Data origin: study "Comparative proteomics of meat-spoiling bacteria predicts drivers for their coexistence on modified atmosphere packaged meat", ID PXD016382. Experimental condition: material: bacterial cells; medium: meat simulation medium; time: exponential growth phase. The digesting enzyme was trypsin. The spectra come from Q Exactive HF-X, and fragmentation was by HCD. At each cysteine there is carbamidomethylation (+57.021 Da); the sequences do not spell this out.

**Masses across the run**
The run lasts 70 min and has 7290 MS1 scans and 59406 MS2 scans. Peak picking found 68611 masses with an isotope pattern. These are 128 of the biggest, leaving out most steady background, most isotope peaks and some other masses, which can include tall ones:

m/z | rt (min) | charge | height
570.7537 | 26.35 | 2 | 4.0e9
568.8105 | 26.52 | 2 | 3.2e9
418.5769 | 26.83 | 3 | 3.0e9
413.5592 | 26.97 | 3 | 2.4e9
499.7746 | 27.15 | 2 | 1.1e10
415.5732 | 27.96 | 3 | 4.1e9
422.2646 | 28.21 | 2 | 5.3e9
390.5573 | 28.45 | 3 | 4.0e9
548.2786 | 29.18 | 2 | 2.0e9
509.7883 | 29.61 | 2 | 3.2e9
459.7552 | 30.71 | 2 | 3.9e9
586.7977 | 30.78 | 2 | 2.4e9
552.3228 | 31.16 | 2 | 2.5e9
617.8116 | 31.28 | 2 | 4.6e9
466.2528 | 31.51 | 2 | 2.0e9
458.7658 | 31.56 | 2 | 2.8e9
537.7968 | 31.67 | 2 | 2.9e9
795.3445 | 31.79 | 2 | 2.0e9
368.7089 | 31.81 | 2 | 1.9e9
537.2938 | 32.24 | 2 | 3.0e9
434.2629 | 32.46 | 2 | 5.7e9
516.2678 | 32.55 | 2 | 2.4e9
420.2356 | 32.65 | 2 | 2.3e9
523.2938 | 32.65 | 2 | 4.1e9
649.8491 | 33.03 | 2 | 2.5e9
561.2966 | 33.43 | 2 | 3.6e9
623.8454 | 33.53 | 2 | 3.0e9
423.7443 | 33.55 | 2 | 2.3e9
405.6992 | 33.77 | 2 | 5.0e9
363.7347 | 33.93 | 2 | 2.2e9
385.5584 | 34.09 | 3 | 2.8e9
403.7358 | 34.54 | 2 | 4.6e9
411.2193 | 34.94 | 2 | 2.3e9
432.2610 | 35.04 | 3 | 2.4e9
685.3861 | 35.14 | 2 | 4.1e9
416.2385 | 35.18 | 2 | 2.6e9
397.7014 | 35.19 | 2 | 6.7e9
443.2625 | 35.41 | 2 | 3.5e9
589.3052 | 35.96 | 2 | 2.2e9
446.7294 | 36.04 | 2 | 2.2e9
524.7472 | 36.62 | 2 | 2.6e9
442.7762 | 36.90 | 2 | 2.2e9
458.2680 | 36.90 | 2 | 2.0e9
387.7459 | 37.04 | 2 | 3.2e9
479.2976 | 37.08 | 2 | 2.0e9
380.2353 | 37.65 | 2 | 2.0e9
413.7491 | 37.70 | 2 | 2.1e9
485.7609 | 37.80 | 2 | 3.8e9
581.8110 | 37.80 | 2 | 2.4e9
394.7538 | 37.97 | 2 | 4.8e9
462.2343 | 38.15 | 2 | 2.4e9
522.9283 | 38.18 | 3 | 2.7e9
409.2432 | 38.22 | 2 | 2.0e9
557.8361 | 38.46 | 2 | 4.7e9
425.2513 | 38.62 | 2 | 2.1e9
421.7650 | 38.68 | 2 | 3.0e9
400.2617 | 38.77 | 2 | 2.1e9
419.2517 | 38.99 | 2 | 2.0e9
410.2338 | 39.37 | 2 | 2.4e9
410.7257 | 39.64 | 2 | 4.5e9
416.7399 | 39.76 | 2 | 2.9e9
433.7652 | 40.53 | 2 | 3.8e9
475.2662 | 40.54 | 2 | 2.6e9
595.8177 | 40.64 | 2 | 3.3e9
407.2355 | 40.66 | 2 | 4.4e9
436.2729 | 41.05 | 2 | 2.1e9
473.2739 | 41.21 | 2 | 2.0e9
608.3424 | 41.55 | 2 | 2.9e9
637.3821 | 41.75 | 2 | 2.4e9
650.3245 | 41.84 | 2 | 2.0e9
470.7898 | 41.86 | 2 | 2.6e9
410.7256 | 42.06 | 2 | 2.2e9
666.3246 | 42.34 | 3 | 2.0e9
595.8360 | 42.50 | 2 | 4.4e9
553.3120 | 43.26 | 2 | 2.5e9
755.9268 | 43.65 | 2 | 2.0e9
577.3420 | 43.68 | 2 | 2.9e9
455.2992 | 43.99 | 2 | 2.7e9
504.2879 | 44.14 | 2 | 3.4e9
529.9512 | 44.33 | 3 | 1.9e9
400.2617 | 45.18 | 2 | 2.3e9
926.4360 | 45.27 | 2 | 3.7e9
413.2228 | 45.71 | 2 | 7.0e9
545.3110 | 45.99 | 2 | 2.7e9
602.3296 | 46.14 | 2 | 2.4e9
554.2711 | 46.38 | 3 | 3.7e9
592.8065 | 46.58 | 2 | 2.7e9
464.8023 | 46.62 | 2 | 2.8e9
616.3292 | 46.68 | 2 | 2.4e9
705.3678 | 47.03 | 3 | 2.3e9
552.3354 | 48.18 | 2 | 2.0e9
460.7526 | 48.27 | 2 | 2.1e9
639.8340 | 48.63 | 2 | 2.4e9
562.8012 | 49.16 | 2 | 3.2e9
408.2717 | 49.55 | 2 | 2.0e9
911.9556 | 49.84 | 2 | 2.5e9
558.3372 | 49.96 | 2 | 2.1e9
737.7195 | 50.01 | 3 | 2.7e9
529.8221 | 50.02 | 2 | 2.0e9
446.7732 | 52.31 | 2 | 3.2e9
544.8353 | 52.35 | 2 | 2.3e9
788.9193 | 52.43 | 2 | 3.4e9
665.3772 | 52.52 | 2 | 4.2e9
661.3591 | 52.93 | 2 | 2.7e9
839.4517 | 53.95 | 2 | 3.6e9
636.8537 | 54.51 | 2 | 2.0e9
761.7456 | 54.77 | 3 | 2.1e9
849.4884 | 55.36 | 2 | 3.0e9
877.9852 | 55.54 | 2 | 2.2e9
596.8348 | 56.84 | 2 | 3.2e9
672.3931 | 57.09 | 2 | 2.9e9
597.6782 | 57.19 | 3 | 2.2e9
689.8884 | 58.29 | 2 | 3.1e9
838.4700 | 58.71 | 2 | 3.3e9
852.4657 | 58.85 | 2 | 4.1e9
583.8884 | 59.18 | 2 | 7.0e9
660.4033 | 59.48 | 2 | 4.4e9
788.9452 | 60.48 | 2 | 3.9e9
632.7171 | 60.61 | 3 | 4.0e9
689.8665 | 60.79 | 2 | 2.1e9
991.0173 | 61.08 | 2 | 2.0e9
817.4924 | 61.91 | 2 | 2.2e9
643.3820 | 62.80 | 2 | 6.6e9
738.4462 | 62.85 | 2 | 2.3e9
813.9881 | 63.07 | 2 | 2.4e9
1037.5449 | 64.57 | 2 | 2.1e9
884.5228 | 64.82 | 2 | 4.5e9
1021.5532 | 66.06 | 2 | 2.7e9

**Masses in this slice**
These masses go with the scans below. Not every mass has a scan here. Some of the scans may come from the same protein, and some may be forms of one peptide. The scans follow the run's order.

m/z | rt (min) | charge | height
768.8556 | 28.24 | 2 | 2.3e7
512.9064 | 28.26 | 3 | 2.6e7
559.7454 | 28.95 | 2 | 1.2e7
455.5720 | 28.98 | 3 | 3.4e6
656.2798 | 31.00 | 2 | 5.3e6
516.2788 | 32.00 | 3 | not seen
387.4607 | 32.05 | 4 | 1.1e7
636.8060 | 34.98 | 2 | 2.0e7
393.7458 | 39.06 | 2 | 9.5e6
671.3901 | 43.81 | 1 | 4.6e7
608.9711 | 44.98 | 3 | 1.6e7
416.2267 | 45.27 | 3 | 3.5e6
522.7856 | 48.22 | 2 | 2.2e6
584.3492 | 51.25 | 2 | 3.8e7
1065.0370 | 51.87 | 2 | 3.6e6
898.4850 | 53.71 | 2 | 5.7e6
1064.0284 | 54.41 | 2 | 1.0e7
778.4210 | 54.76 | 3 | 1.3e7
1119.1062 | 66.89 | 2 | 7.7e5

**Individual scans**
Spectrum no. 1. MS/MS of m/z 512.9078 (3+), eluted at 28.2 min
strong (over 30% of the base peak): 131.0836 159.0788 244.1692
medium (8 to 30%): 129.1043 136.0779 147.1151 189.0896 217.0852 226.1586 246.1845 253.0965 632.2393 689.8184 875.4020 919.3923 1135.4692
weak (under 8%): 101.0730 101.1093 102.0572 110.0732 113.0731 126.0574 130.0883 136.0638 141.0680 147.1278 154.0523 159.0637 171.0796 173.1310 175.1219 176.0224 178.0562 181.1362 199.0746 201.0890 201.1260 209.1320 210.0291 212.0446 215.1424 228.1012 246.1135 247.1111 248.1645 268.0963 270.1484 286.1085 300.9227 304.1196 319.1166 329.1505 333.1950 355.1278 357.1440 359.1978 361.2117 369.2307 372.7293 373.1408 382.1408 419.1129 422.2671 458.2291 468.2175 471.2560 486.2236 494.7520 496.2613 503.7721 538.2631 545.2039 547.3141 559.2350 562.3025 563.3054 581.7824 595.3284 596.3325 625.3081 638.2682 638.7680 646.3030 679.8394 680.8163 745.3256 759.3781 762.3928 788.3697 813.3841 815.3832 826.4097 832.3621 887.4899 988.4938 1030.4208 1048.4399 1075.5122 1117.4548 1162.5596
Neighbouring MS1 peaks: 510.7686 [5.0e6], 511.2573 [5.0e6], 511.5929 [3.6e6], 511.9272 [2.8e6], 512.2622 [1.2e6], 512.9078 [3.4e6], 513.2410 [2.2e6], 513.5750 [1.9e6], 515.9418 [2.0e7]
Fragment ions: 101.1093: Imm-K | 102.0572: Imm-E | 110.0732: Imm-H | 129.1043: y1-H2O | 130.0883: y1-NH3 | 131.0836: a2 | 136.0779: Imm-Y | 141.0680: b2-H2O | 147.1151: y1 | 159.0788: b2 | 173.1310: internal SL-CO | 189.0896: internal SE-CO | 199.0746: internal SE-H2O | 201.1260: internal SL | 217.0852: internal SE | 226.1586: y2-H2O | 228.1012: b3-H2O | 244.1692: y2 | 246.1135: b3 | 253.0965: internal HD | 286.1085: internal SES-H2O | 304.1196: internal SES | 357.1440: b4-H2O | 359.1978: y3 | 382.1408: internal EHD | 494.7520: y8(2+) | 496.2613: y4 | 538.2631: y9(2+) | 545.2039: internal YEHD | 581.7824: y10(2+) | 625.3081: y5 | 638.2682: b12-H2O(2+) | 638.7680: b12-H2O(2+) isotope | 646.3030: y11(2+) | 680.8163: y12-H2O(2+) | 689.8184: y12(2+) | 788.3697: y6 | 875.4020: y7 | 988.4938: y8 | 1075.5122: y9 | 1162.5596: y10
Proposed peptide: SASESSLSYEHDPK
Conf.: 99%
Also possible: none found
From: Acyl esterase (CNY62_05980, A0A1D2M052)

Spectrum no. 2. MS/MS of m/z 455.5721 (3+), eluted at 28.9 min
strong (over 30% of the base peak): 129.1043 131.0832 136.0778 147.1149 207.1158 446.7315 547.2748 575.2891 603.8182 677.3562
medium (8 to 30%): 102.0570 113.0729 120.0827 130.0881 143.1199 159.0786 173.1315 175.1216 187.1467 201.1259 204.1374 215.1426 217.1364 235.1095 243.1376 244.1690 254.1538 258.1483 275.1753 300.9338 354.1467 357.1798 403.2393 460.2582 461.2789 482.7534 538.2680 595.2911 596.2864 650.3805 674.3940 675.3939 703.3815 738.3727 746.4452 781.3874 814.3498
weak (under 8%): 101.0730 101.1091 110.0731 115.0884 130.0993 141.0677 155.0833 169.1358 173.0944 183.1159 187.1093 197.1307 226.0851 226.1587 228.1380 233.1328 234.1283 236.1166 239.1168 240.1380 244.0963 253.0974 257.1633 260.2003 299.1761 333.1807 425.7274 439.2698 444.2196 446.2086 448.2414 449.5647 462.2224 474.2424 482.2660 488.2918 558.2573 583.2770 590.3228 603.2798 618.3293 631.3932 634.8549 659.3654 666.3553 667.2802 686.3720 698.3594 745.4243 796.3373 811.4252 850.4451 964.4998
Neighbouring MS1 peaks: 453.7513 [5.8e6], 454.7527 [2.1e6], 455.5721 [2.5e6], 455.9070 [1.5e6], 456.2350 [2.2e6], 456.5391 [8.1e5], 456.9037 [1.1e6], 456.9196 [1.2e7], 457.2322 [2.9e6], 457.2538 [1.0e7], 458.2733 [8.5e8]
Fragment ions: 101.0730: Imm-Q | 101.1091: Imm-K | 102.0570: Imm-E | 120.0827: Imm-F | 129.1043: y1-H2O | 130.0881: y1-NH3 | 131.0832: a2 | 141.0677: b2-H2O | 147.1149: y1 | 159.0786: b2 | 244.1690: a3 | 254.1538: b3-H2O | 257.1633: y2-H2O | 258.1483: y2-NH3 | 275.1753: y2 | 357.1798: internal LEN | 403.2393: y3 | 425.7274: y7(2+) | 444.2196: b8-H2O(2+) | 449.5647: precursor-H2O(3+) | 460.2582: y4 | 474.2424: y8-NH3(2+) | 482.7534: y8(2+) | 538.2680: y9-H2O(2+) | 547.2748: y9(2+) | 558.2573: y5-NH3 | 575.2891: y5 | 603.8182: y10(2+) | 703.3815: y6 | 964.4998: y8
Proposed peptide: GTLENFKN[Deamidated]GQQK
Conf.: 99%
Also possible: none found
From: Acyl esterase (CNY62_05980, A0A1D2M052)

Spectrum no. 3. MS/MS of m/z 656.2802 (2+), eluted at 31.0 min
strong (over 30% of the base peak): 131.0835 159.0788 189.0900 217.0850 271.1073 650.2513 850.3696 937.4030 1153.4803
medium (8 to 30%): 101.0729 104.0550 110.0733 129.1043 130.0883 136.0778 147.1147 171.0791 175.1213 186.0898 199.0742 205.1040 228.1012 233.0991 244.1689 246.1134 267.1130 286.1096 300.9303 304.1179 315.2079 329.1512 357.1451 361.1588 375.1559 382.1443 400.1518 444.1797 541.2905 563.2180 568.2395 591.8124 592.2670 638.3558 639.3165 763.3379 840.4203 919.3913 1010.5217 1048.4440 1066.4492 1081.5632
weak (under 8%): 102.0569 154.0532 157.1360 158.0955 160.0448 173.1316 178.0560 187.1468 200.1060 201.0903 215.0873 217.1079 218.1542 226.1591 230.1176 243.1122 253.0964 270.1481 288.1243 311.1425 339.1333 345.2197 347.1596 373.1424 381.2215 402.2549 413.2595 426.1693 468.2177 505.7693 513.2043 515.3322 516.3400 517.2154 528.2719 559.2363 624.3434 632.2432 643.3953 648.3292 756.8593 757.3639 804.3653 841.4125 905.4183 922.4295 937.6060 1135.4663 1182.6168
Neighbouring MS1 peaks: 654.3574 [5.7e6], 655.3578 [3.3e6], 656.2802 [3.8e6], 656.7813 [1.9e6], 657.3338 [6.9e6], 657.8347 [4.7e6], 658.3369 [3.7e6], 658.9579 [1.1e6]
Against scan 1, this peptide measures about 225.16 Da lighter. Shared peaks include scan 1's b2 and b3. Moved by the same mass: scan 1's y4 to 271.1073 (y2 here), y5 to 400.1518 (y3 here), y6 to 563.2180 (y4 here), y7 to 650.2513 (y5 here), y8 to 763.3379 (y6 here).
Fragment ions: 102.0569: Imm-E | 110.0733: Imm-H | 131.0835: a2 | 136.0778: Imm-Y | 159.0788: b2 | 189.0900: internal SE-CO | 199.0742: internal SE-H2O | 217.0850: internal SE | 228.1012: b3-H2O | 246.1134: b3 | 253.0964: y2-H2O | 267.1130: internal EH | 271.1073: y2 | 286.1096: internal SES-H2O | 288.1243: internal ASE | 304.1179: internal SES | 347.1596: a4 | 357.1451: b4-H2O | 375.1559: b4 | 382.1443: y3-H2O | 400.1518: y3 | 444.1797: b5-H2O | 517.2154: internal SYEH | 563.2180: y4 | 568.2395: y10-H2O(2+) | 632.2432: y5-H2O | 650.2513: y5 | 763.3379: y6 | 850.3696: y7 | 919.3913: y8-H2O | 937.4030: y8 | 1048.4440: y9-H2O | 1066.4492: y9 | 1135.4663: y10-H2O | 1153.4803: y10
Proposed peptide: SASESSLSYEHD
Conf.: 99%
Also possible: none found
From: Acyl esterase (CNY62_05980, A0A1D2M052)

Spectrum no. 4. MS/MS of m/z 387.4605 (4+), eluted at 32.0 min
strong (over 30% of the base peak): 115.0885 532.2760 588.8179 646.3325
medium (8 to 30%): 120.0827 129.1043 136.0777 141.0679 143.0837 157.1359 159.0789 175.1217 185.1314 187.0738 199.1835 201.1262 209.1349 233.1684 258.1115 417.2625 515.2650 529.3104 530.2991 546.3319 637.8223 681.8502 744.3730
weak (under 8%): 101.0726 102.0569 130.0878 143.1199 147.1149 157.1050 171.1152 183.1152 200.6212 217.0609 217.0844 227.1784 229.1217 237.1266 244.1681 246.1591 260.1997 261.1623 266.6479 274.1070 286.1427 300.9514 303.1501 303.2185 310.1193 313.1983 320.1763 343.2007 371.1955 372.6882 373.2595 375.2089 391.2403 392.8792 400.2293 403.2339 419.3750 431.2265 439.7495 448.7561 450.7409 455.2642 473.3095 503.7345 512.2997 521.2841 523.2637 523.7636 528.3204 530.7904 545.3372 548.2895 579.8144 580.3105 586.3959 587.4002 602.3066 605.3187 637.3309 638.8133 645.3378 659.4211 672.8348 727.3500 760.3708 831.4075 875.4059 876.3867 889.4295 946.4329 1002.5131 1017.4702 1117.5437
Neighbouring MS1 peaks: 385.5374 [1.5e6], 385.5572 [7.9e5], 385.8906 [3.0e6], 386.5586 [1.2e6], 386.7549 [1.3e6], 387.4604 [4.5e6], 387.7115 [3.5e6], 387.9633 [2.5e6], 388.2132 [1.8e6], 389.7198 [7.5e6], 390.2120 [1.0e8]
Fragment ions: 115.0885: internal AA-CO | 136.0777: Imm-Y | 143.0837: internal AA | 157.1359: a2 | 159.0789: internal AD-CO | 175.1217: y1 | 185.1314: b2 | 187.0738: internal AD | 200.6212: y3-NH3(2+) | 201.1262: internal DI-CO | 209.1349: y3(2+) | 229.1217: internal DI | 258.1115: internal AAD | 266.6479: y4(2+) | 303.2185: y2 | 320.1763: internal YR | 343.2007: a4 | 371.1955: b4 | 372.6882: y6(2+) | 392.8792: y9(3+) | 400.2293: y3-NH3 | 417.2625: y3 | 431.2265: y10(3+) | 450.7409: y7(2+) | 515.2650: y4-NH3 | 523.2637: y8-H2O(2+) | 523.7636: y8-NH3(2+) | 532.2760: y8(2+) | 548.2895: internal DIYR | 579.8144: y9-H2O(2+) | 580.3105: y9-NH3(2+) | 588.8179: y9(2+) | 637.3309: y10-H2O(2+) | 637.8223: y10-NH3(2+) | 646.3325: y10(2+) | 672.8348: y11-H2O(2+) | 681.8502: y11(2+) | 727.3500: y6-NH3 | 744.3730: y6
Proposed peptide: LAADIYRPDDNKR
Conf.: 99%
Also possible: none found
From: Acyl esterase (CNY62_05980, A0A1D2M052)

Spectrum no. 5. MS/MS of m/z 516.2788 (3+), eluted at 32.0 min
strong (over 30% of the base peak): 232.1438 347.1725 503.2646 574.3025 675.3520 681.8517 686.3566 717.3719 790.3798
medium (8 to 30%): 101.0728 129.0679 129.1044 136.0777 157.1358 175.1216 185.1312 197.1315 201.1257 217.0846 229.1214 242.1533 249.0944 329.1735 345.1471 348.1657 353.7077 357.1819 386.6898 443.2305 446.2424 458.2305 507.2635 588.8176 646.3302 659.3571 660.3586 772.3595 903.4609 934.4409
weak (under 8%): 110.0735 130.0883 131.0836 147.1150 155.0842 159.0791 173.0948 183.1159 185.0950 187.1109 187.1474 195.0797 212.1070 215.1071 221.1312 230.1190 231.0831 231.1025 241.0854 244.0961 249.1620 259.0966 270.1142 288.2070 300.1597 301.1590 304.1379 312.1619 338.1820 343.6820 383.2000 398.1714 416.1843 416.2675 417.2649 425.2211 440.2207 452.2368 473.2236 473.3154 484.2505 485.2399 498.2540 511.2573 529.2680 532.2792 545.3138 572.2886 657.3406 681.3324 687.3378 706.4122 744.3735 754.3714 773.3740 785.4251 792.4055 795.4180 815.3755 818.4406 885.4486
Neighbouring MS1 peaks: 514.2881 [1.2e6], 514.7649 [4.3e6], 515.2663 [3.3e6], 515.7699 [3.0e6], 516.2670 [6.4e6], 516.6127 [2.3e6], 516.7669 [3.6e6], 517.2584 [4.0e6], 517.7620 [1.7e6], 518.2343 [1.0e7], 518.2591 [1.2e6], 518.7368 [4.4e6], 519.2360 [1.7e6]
Same neutral mass as scan 4, at another charge and at about the same time. Recurring here: scan 4's b2, y1, y3, y6, y8(2+), y9(2+), y10(2+) and y11(2+).
Fragment ions: 136.0777: Imm-Y | 157.1358: a2 | 175.1216: y1 | 185.1312: b2 | 417.2649: y3 | 532.2792: y8(2+) | 588.8176: y9(2+) | 646.3302: y10(2+) | 681.8517: y11(2+) | 717.3719: y12(2+) | 744.3735: y6
Proposed peptide: LAADIYRPDDNKR
Conf.: 99%
Also possible: none found
From: Acyl esterase (CNY62_05980, A0A1D2M052)
Probable second peptide in the scan: GALDTAGVDGR [z=2] - 129.0679: b2 | 232.1438: y2 | 242.1533: b3 | 347.1725: y3 | 357.1819: b4 | 446.2424: y4 | 458.2305: b5 | 503.2646: y5 | 529.2680: b6 | 574.3025: y6 | 675.3520: y7 | 790.3798: y8 | 903.4609: y9

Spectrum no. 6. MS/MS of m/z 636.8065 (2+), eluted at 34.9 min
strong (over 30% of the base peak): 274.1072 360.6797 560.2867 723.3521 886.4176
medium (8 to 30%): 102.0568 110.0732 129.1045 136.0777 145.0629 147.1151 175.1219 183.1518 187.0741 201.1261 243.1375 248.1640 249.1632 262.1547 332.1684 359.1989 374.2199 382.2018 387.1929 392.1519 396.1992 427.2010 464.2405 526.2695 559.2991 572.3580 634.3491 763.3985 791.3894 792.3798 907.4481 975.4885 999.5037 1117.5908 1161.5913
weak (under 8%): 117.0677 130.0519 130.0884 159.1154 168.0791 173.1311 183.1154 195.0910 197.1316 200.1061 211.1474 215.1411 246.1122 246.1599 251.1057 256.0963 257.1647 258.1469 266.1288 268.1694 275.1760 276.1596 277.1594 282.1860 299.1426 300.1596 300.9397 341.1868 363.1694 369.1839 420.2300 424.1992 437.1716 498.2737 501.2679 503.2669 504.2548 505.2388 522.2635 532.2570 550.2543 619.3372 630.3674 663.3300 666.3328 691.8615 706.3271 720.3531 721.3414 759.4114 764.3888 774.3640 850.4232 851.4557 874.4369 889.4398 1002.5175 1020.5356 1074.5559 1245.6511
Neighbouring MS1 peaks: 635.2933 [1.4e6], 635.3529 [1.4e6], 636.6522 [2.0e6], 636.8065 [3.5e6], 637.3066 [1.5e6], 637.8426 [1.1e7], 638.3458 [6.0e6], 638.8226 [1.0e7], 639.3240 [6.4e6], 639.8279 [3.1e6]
Fragment ions: 102.0568: Imm-E | 117.0677: a2 | 136.0777: Imm-Y | 145.0629: b2 | 175.1219: y1 | 187.0741: internal GE | 200.1061: internal QA | 215.1411: internal EL-CO | 243.1375: internal EL | 246.1122: a3 | 246.1599: y2 | 249.1632: internal LY-CO | 256.0963: b3-H2O | 274.1072: b3 | 277.1594: internal LY | 300.1596: internal GEL | 359.1989: a4 | 369.1839: b4-H2O | 374.2199: y3 | 387.1929: b4 | 503.2669: y4 | 522.2635: a5 | 550.2543: b5 | 560.2867: y5 | 706.3271: y6-NH3 | 723.3521: y6 | 886.4176: y7 | 999.5037: y8
Proposed peptide: SGELYYGEQAR
Conf.: 99%
Also possible: none found
From: Acyl esterase (CNY62_05980, A0A1D2M052)

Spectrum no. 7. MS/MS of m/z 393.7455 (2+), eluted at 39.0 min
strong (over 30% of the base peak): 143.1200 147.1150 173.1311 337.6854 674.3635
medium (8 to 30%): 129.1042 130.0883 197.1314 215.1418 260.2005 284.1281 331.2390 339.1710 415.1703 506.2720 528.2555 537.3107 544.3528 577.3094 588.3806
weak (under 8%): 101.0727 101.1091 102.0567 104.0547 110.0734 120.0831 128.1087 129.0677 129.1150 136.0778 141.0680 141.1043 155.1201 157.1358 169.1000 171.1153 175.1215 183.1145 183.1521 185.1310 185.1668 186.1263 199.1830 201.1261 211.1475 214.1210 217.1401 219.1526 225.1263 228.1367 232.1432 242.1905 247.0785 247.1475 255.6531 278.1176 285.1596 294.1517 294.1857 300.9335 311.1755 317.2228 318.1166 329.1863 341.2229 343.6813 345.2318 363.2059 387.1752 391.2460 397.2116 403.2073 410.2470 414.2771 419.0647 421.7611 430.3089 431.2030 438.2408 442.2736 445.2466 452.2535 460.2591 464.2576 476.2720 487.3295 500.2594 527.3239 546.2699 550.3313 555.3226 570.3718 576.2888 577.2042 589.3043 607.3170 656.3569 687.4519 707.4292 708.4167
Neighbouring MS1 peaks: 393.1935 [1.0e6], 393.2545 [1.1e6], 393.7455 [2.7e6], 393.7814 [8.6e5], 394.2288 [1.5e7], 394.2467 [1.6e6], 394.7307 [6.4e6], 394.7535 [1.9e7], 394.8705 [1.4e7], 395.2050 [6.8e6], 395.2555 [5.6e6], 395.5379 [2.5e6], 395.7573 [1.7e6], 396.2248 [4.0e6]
Fragment ions: 101.1091: Imm-K | 102.0567: a1 | 129.1042: y1-H2O | 130.0883: y1-NH3 | 147.1150: y1 | 215.1418: a2 | 225.1263: b2-H2O | 242.1905: y2-H2O | 260.2005: y2 | 285.1596: internal NVA | 329.1863: a3 | 331.2390: y3 | 339.1710: b3-H2O | 430.3089: y4 | 438.2408: b4-H2O | 527.3239: y5-NH3 | 544.3528: y5
Proposed peptide: ELNVALK
Conf.: 90%
Also possible: none found
From: Glutamine ABC transporter (Glutamine-binding lipoprotein) (glnH, A0A2X0S2C1)
Probable second peptide in the scan: IPADMLK [z=2] - 211.1475: b2 | 391.2460: y3 | 397.2116: b4 | 506.2720: y4 | 528.2555: b5 | 577.3094: y5 | 674.3635: y6

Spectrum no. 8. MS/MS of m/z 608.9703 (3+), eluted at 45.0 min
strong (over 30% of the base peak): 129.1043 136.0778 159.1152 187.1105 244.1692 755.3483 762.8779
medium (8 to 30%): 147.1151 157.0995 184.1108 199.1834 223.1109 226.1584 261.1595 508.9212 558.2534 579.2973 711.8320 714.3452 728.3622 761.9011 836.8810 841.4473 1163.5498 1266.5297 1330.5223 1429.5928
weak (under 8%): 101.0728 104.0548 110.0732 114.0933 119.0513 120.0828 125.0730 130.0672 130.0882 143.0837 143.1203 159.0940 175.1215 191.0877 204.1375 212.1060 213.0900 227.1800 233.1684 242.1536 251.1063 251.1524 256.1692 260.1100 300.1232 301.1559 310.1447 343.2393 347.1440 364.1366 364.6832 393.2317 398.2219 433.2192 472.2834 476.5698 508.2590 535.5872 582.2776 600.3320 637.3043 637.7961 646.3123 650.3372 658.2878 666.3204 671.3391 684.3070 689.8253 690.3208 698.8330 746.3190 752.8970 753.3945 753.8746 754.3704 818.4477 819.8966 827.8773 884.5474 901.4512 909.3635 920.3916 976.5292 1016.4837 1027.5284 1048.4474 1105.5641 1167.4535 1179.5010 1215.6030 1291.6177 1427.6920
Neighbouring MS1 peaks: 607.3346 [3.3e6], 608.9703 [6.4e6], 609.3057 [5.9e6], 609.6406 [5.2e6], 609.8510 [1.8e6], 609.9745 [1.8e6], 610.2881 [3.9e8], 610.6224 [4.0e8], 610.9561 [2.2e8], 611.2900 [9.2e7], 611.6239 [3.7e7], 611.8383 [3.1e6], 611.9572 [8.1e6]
Fragment ions: 110.0732: Imm-H | 129.1043: y1-H2O | 130.0882: y1-NH3 | 147.1151: y1 | 159.0940: Imm-W | 159.1152: a2 | 187.1105: b2 | 261.1595: y2 | 300.1232: internal PDS | 301.1559: b3 | 310.1447: internal PPD | 364.6832: y6(2+) | 398.2219: y3 | 508.9212: y13(3+) | 558.2534: y4 | 671.3391: y5 | 684.3070: internal PPDSTW | 714.3452: y12(2+) | 728.3622: y6 | 753.8746: y13-H2O(2+) | 754.3704: y13-NH3(2+) | 762.8779: y13(2+) | 819.8966: y14(2+) | 841.4473: y7 | 1027.5284: y8 | 1215.6030: y10 | 1427.6920: y12
Proposed peptide: SVNPPDSTWLGICHNK
Conf.: 99%
Also possible: none found
From: UPF0637 protein CNY62_02315 (CNY62_02315, A0A1D2LTP5)

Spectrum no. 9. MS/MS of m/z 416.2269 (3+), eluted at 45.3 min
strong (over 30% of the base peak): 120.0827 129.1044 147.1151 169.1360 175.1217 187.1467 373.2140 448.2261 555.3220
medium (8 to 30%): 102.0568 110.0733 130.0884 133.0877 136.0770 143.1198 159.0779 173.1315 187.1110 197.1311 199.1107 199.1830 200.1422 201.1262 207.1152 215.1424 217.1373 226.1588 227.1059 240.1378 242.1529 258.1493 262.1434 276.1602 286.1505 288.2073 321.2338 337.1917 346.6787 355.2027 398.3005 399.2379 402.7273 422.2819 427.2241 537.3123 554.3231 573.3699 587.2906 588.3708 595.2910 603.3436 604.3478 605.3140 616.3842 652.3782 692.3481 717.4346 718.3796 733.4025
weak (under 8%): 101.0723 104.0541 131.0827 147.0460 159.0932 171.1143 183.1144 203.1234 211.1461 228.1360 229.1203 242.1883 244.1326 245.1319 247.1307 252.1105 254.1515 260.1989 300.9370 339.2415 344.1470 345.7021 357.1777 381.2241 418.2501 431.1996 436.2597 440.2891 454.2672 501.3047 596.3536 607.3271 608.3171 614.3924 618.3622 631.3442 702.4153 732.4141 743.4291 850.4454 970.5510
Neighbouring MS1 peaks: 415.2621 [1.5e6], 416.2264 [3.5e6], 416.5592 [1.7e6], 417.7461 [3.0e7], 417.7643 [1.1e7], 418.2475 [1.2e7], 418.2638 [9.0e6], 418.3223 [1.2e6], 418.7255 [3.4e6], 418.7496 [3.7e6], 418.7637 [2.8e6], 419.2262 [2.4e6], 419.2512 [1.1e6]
Fragment ions: 120.0827: Imm-F | 129.1044: y1-H2O | 130.0884: y1-NH3 | 147.1151: y1 | 159.0932: Imm-W | 226.1588: b2 | 244.1326: y2-H2O | 262.1434: y2 | 321.2338: b3-H2O | 339.2415: b3 | 346.6787: y5(2+) | 422.2819: b4-H2O | 427.2241: internal PLTD | 431.1996: y3-NH3 | 440.2891: b4 | 448.2261: y3 | 537.3123: b5-H2O | 555.3220: b5 | 595.2910: y4 | 652.3782: b6 | 692.3481: y5
Proposed peptide: KPLTDPFWDK
Conf.: 99%
Also possible: none found
From: Acyl esterase (CNY62_05980, A0A1D2M052)

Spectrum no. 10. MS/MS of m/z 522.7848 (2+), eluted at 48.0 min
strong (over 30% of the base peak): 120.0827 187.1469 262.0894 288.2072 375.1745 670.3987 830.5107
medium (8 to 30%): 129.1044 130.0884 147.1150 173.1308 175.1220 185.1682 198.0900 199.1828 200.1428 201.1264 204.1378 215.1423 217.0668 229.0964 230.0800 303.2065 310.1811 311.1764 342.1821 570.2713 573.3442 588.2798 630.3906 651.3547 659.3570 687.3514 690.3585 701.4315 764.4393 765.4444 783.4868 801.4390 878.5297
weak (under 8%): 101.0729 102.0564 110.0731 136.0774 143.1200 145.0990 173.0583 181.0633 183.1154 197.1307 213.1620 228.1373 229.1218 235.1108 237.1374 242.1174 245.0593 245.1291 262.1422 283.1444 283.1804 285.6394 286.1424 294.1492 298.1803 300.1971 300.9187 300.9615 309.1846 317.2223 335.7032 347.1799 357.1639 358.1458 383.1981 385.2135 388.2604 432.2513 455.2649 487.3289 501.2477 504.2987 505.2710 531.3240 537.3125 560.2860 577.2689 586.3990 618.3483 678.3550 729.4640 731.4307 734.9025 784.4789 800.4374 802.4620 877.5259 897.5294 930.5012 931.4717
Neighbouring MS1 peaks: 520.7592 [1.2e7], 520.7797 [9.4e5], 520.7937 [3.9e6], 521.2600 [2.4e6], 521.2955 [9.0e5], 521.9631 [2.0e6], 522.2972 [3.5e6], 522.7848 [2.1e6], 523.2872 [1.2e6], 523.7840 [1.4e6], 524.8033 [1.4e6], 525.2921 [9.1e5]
Fragment ions: 175.1220: y1 | 198.0900: b2-CH4SO | 262.0894: b2 | 286.1424: internal GLD | 288.2072: y2 | 311.1764: b3-CH4SO | 335.7032: y6(2+) | 347.1799: a3 | 357.1639: b3-H2O | 358.1458: b3-NH3 | 375.1745: b3 | 383.1981: internal PGLD | 573.3442: y5 | 670.3987: y6 | 783.4868: y7 | 897.5294: y8
Proposed peptide: M[Oxidation]NLPGLDLR
Conf.: 99%
Also possible: none found
From: UPF0637 protein CNY62_02315 (CNY62_02315, A0A1D2LTP5)

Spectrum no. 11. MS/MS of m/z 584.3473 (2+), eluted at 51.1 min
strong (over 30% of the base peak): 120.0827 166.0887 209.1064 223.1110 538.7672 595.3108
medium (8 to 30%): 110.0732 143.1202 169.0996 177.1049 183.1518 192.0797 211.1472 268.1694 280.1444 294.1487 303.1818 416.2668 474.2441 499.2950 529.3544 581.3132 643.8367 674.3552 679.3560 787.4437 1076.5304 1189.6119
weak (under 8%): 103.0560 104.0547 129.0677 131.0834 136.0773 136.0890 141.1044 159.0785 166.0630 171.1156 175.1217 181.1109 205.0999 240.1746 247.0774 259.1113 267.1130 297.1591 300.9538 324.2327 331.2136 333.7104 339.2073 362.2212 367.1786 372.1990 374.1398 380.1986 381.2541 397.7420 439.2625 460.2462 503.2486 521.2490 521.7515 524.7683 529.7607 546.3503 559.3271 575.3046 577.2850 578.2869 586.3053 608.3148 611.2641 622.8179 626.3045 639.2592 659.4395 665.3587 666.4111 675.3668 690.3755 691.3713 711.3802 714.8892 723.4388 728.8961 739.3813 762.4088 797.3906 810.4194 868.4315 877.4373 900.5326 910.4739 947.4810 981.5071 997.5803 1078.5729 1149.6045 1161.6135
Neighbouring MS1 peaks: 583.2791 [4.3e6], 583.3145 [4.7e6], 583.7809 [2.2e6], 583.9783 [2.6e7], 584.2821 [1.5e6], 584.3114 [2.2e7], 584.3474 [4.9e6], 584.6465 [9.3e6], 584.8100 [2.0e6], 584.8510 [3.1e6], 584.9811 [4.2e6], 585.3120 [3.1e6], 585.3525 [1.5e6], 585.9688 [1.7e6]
Fragment ions: 143.1202: a2 | 171.1156: b2 | 175.1217: y1 | 240.1746: a3 | 268.1694: b3 | 381.2541: b4 | 499.2950: y9(2+) | 559.3271: y5 | 674.3552: y6 | 787.4437: y7 | 900.5326: y8 | 997.5803: y9
Proposed peptide: GLPLIDSTPVR
Conf.: 90%
Also possible: none found
From: Acyl esterase (CNY62_05980, A0A1D2M052)

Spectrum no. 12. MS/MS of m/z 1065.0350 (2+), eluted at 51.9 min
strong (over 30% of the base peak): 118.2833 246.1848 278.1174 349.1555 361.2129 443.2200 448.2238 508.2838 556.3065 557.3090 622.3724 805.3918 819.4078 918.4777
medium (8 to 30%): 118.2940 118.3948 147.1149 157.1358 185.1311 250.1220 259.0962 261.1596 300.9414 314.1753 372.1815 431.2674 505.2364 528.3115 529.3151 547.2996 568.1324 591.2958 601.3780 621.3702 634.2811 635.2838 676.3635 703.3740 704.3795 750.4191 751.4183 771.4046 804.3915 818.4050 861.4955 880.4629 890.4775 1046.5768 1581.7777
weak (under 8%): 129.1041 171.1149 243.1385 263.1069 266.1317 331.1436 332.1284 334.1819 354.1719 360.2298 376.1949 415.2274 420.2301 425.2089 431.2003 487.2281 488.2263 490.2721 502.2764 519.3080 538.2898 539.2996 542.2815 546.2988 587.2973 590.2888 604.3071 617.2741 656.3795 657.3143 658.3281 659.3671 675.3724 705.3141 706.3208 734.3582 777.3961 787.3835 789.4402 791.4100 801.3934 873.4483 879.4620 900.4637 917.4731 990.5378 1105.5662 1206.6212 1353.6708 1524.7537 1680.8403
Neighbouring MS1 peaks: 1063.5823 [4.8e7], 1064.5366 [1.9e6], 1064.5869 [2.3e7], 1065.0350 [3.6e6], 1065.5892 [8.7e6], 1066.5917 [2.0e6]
Fragment ions: 129.1041: y1-H2O | 147.1149: y1 | 250.1220: a2 | 261.1596: y2 | 278.1174: b2 | 331.1436: b3-H2O | 332.1284: b3-NH3 | 334.1819: internal YAV | 349.1555: b3 | 360.2298: y3 | 420.2301: a4 | 431.2003: b4-NH3 | 431.2674: y4 | 448.2238: b4 | 502.2764: internal PYGIA | 547.2996: b5 | 587.2973: b6-NH3 | 601.3780: y6 | 861.4955: y8 | 917.4731: y18-NH3(2+) | 990.5378: y9 | 1105.5662: y10 | 1206.6212: y11 | 1524.7537: y14 | 1581.7777: y15 | 1680.8403: y16
Proposed peptide: NYAVVGGNFTDEPYGIAVNK as its M+1 isotope
Conf.: 99%
Also possible: none found
From: Glutamine ABC transporter (Glutamine-binding lipoprotein) (glnH, A0A2X0S2C1)

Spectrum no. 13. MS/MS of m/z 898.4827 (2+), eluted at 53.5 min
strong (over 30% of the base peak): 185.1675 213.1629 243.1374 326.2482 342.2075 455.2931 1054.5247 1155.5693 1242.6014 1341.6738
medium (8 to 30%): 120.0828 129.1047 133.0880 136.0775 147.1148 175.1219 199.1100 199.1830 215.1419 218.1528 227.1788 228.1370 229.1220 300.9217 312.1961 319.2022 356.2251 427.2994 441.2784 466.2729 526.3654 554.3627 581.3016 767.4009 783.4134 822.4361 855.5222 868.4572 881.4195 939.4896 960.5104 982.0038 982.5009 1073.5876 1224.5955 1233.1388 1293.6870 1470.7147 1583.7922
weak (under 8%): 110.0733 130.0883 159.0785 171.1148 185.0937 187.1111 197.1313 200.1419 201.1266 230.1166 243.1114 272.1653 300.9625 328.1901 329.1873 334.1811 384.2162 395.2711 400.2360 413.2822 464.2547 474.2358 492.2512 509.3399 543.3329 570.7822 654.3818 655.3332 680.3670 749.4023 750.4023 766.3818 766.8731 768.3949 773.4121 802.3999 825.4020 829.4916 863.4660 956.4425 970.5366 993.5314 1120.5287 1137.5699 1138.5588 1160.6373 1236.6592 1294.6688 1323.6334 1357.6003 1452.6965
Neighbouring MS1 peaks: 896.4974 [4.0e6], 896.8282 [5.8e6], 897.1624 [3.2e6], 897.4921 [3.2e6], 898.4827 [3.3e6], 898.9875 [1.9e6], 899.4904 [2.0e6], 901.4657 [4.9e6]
Fragment ions: 120.0828: Imm-F | 129.1047: y1-H2O | 130.0883: y1-NH3 | 147.1148: y1 | 185.1675: a2 | 187.1111: internal VS | 199.1830: internal LL-CO | 200.1419: y2-H2O | 201.1266: y2-NH3 | 213.1629: b2 | 215.1419: internal LE-CO | 218.1528: y2 | 227.1788: internal LL | 229.1220: internal EV | 243.1374: internal LE | 319.2022: y3 | 326.2482: b3 | 342.2075: internal LEV | 356.2251: internal LLE | 427.2994: a4 | 455.2931: b4 | 466.2729: y4 | 526.3654: a5 | 554.3627: b5 | 581.3016: y5 | 680.3670: y6 | 767.4009: y7 | 868.4572: y8 | 939.4896: y9 | 1054.5247: y10 | 1155.5693: y11 | 1224.5955: y12-H2O | 1242.6014: y12 | 1341.6738: y13 | 1452.6965: y14-H2O | 1470.7147: y14 | 1583.7922: y15
Proposed peptide: VLLEVSTDATSVDFTAK
Conf.: 99%
Also possible: none found
From: Acyl esterase (CNY62_05980, A0A1D2M052)

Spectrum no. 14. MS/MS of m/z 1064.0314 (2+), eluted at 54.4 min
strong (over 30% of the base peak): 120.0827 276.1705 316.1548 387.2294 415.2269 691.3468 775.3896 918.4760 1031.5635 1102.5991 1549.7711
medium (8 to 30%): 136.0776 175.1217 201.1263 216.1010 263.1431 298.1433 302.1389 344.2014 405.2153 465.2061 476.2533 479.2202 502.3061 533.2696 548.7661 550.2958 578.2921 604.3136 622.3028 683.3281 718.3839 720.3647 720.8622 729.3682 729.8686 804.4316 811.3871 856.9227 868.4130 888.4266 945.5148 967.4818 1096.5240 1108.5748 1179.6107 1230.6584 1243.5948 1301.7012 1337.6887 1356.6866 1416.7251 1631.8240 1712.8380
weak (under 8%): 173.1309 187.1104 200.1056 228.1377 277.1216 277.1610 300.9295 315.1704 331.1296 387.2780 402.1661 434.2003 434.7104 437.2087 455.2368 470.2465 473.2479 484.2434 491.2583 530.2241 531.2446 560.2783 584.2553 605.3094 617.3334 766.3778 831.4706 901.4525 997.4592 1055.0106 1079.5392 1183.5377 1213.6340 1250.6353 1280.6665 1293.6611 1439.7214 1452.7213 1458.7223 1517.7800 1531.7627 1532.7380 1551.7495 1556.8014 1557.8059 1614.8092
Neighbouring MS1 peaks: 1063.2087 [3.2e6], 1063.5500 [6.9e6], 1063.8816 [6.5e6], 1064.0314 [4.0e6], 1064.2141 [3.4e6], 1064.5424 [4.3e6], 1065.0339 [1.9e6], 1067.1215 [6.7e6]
Fragment ions: 136.0776: Imm-Y | 173.1309: a2 | 175.1217: y1 | 201.1263: b2 | 298.1433: b3-H2O | 302.1389: internal SDV | 316.1548: b3 | 387.2294: a4 | 387.2780: y3 | 415.2269: b4 | 465.2061: internal SDVY | 502.3061: y4 | 550.2958: a5 | 560.2783: b5-H2O | 578.2921: b5 | 617.3334: y5 | 718.3839: y6 | 766.3778: y14-H2O(2+) | 775.3896: y14(2+) | 831.4706: y7 | 856.9227: y15(2+) | 945.5148: y8 | 1108.5748: y9 | 1179.6107: y10 | 1280.6665: y11 | 1337.6887: y12 | 1452.7213: y13 | 1531.7627: y14-H2O | 1532.7380: y14-NH3 | 1549.7711: y14 | 1712.8380: y15
Proposed peptide: LSDVYPDGTAYNLTDDIVR
Conf.: 99%
Also possible: none found
From: Acyl esterase (CNY62_05980, A0A1D2M052)
Probable second peptide in the scan: M[Oxidation]IEHGVQGVEFITVNTDAQALNLSQAETR [z=3] - 276.1705: y2 | 405.2153: y3 | 476.2533: y4 | 584.2553: b5 | 604.3136: y5 | 683.3281: b6 | 691.3468: y6 | 804.4316: y7 | 811.3871: b7 | 868.4130: b8 | 918.4760: y8 | 967.4818: b9 | 1031.5635: y9 | 1096.5240: b10 | 1102.5991: y10 | 1230.6584: y11 | 1243.5948: b11 | 1301.7012: y12 | 1356.6866: b12 | 1416.7251: y13 | 1517.7800: y14 | 1556.8014: b14 | 1631.8240: y15

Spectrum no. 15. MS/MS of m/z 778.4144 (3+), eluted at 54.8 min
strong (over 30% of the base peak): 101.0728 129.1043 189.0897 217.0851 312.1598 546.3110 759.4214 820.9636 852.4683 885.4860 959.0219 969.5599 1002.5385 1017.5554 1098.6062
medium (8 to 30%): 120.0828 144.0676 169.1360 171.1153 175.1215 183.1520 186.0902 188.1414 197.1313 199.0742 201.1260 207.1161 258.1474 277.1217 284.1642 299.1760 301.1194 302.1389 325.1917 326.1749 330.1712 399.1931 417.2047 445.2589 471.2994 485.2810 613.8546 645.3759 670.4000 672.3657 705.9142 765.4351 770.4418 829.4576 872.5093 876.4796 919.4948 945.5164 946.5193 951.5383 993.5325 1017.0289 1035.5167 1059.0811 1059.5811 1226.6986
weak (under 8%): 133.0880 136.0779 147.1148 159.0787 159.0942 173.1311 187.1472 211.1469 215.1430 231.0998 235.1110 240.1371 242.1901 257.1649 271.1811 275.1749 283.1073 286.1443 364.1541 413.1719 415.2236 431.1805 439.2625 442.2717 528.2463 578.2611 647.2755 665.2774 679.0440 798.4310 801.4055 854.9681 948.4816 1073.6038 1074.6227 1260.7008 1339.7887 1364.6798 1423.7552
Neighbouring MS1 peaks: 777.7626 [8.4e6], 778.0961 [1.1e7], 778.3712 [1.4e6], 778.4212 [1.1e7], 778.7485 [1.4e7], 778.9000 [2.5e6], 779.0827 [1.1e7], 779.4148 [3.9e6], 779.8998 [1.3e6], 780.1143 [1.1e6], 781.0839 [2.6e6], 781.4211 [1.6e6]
Fragment ions: 120.0828: Imm-F | 159.0787: internal TG | 173.1311: internal LS-CO | 175.1215: y1 | 183.1520: internal PL-CO | 187.1472: internal TL-CO | 189.0897: a2 | 197.1313: internal TL-H2O | 199.0742: b2-H2O | 201.1260: internal LS | 207.1161: internal SF-CO | 211.1469: internal PL | 215.1430: internal TL | 217.0851: b2 | 231.0998: internal ET | 235.1110: internal SF | 240.1371: internal KE-H2O | 242.1901: internal LK | 257.1649: y2-NH3 | 258.1474: internal KE | 277.1217: internal FE | 302.1389: internal TEA | 312.1598: b3-H2O | 325.1917: internal PLN | 330.1712: b3 | 364.1541: internal SFE | 399.1931: b4-H2O | 415.2236: internal TEAL | 417.2047: b4 | 431.1805: internal ETEA | 442.2717: internal EALK | 445.2589: y4 | 485.2810: y9(2+) | 546.3110: y5 | 613.8546: y11(2+) | 645.3759: y6 | 670.4000: y12(2+) | 705.9142: y13(2+) | 759.4214: y7 | 770.4418: y14(2+) | 820.9636: y15(2+) | 872.5093: y8 | 876.4796: y16-H2O(2+) | 885.4860: y16(2+) | 959.0219: y17(2+) | 969.5599: y9 | 993.5325: y18-H2O(2+) | 1002.5385: y18(2+) | 1059.0811: y19(2+) | 1059.5811: y19(2+) isotope | 1098.6062: y10 | 1226.6986: y11 | 1339.7887: y12 | 1364.6798: b12
Proposed peptide: DTLSFETEALKEPLNVTGNVR
Conf.: 99%
Also possible: none found
From: Acyl esterase (CNY62_05980, A0A1D2M052)

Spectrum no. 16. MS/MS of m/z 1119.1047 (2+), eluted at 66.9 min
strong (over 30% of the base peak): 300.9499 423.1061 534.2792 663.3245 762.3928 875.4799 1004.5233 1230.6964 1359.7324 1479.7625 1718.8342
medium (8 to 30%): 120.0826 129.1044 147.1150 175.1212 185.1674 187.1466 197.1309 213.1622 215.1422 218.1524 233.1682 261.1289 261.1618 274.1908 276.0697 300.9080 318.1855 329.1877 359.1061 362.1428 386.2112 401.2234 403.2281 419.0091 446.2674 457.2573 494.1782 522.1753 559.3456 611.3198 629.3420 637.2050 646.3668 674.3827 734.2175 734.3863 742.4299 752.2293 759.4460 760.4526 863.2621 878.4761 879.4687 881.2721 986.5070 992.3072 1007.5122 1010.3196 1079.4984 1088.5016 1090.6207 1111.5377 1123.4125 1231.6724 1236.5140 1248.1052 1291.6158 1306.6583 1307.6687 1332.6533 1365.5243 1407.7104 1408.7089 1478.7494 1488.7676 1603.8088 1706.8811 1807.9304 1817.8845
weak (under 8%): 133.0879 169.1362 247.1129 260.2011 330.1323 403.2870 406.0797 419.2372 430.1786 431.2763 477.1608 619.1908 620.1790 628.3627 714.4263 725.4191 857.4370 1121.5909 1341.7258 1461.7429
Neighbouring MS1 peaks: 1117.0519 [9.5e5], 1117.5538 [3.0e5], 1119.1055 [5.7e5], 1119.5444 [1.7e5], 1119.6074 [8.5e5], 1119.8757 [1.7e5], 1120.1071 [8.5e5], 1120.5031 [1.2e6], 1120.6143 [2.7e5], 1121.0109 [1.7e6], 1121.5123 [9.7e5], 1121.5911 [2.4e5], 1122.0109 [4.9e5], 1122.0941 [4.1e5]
Fragment ions: 120.0826: Imm-F | 129.1044: y1-H2O | 147.1150: y1 | 218.1524: y2 | 233.1682: a2 | 261.1618: b2 | 318.1855: b3 | 431.2763: b4 | 446.2674: y4 | 559.3456: y5 | 628.3627: b6-H2O | 629.3420: b6-NH3 | 646.3668: b6 | 674.3827: y6 | 742.4299: b7-NH3 | 759.4460: b7 | 878.4761: y8 | 1007.5122: y9 | 1230.6964: b12 | 1306.6583: y12 | 1307.6687: y12 isotope | 1341.7258: b13-H2O | 1359.7324: b13 | 1407.7104: y13 | 1461.7429: y14-NH3 | 1478.7494: y14
Proposed peptide: LFGLTNIATGEIEGFDIDIAK
Conf.: 99%
Also possible: none found
From: Glutamine ABC transporter (Glutamine-binding lipoprotein) (glnH, A0A2X0S2C1)

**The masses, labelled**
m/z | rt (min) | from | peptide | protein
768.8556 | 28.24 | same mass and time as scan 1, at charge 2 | SASESSLSYEHDPK | Acyl esterase (A0A1D2M052)
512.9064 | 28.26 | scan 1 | SASESSLSYEHDPK | Acyl esterase (A0A1D2M052)
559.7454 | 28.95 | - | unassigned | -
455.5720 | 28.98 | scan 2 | GTLENFKN[Deamidated]GQQK | Acyl esterase (A0A1D2M052)
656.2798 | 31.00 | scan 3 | SASESSLSYEHD | Acyl esterase (A0A1D2M052)
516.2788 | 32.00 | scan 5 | LAADIYRPDDNKR | Acyl esterase (A0A1D2M052)
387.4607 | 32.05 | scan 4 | LAADIYRPDDNKR | Acyl esterase (A0A1D2M052)
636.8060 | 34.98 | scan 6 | SGELYYGEQAR | Acyl esterase (A0A1D2M052)
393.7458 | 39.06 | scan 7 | ELNVALK | glnH
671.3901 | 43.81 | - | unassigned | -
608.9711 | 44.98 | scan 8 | SVNPPDSTWLGICHNK | UPF0637 protein CNY62_02315 (A0A1D2LTP5)
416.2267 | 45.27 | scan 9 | KPLTDPFWDK | Acyl esterase (A0A1D2M052)
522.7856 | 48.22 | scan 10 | M[Oxidation]NLPGLDLR | UPF0637 protein CNY62_02315 (A0A1D2LTP5)
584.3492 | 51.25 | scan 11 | GLPLIDSTPVR | Acyl esterase (A0A1D2M052)
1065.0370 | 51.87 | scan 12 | NYAVVGGNFTDEPYGIAVNK as its M+1 isotope | glnH
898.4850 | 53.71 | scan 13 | VLLEVSTDATSVDFTAK | Acyl esterase (A0A1D2M052)
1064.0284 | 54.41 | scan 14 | LSDVYPDGTAYNLTDDIVR | Acyl esterase (A0A1D2M052)
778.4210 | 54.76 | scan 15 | DTLSFETEALKEPLNVTGNVR | Acyl esterase (A0A1D2M052)
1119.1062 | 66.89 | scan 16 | LFGLTNIATGEIEGFDIDIAK | glnH

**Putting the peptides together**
- Scans 1, 2, 3, 4, 5, 6, 9, 11, 13, 14 and 15: 10 peptides of Acyl esterase (CNY62_05980, A0A1D2M052). These scans cover residues 19-31, 223-232, 259-270, 290-300, 317-327, 364-377 and 408-464 of its 545 residues.
- Scans 7, 12 and 16: 3 peptides of Glutamine ABC transporter (Glutamine-binding lipoprotein) (glnH, A0A2X0S2C1). These scans cover residues 48-68, 208-227 and 235-241 of its 261 residues.
- Scans 8 and 10: 2 peptides of UPF0637 protein CNY62_02315 (CNY62_02315, A0A1D2LTP5). These scans cover residues 14-22 and 64-79 of its 205 residues.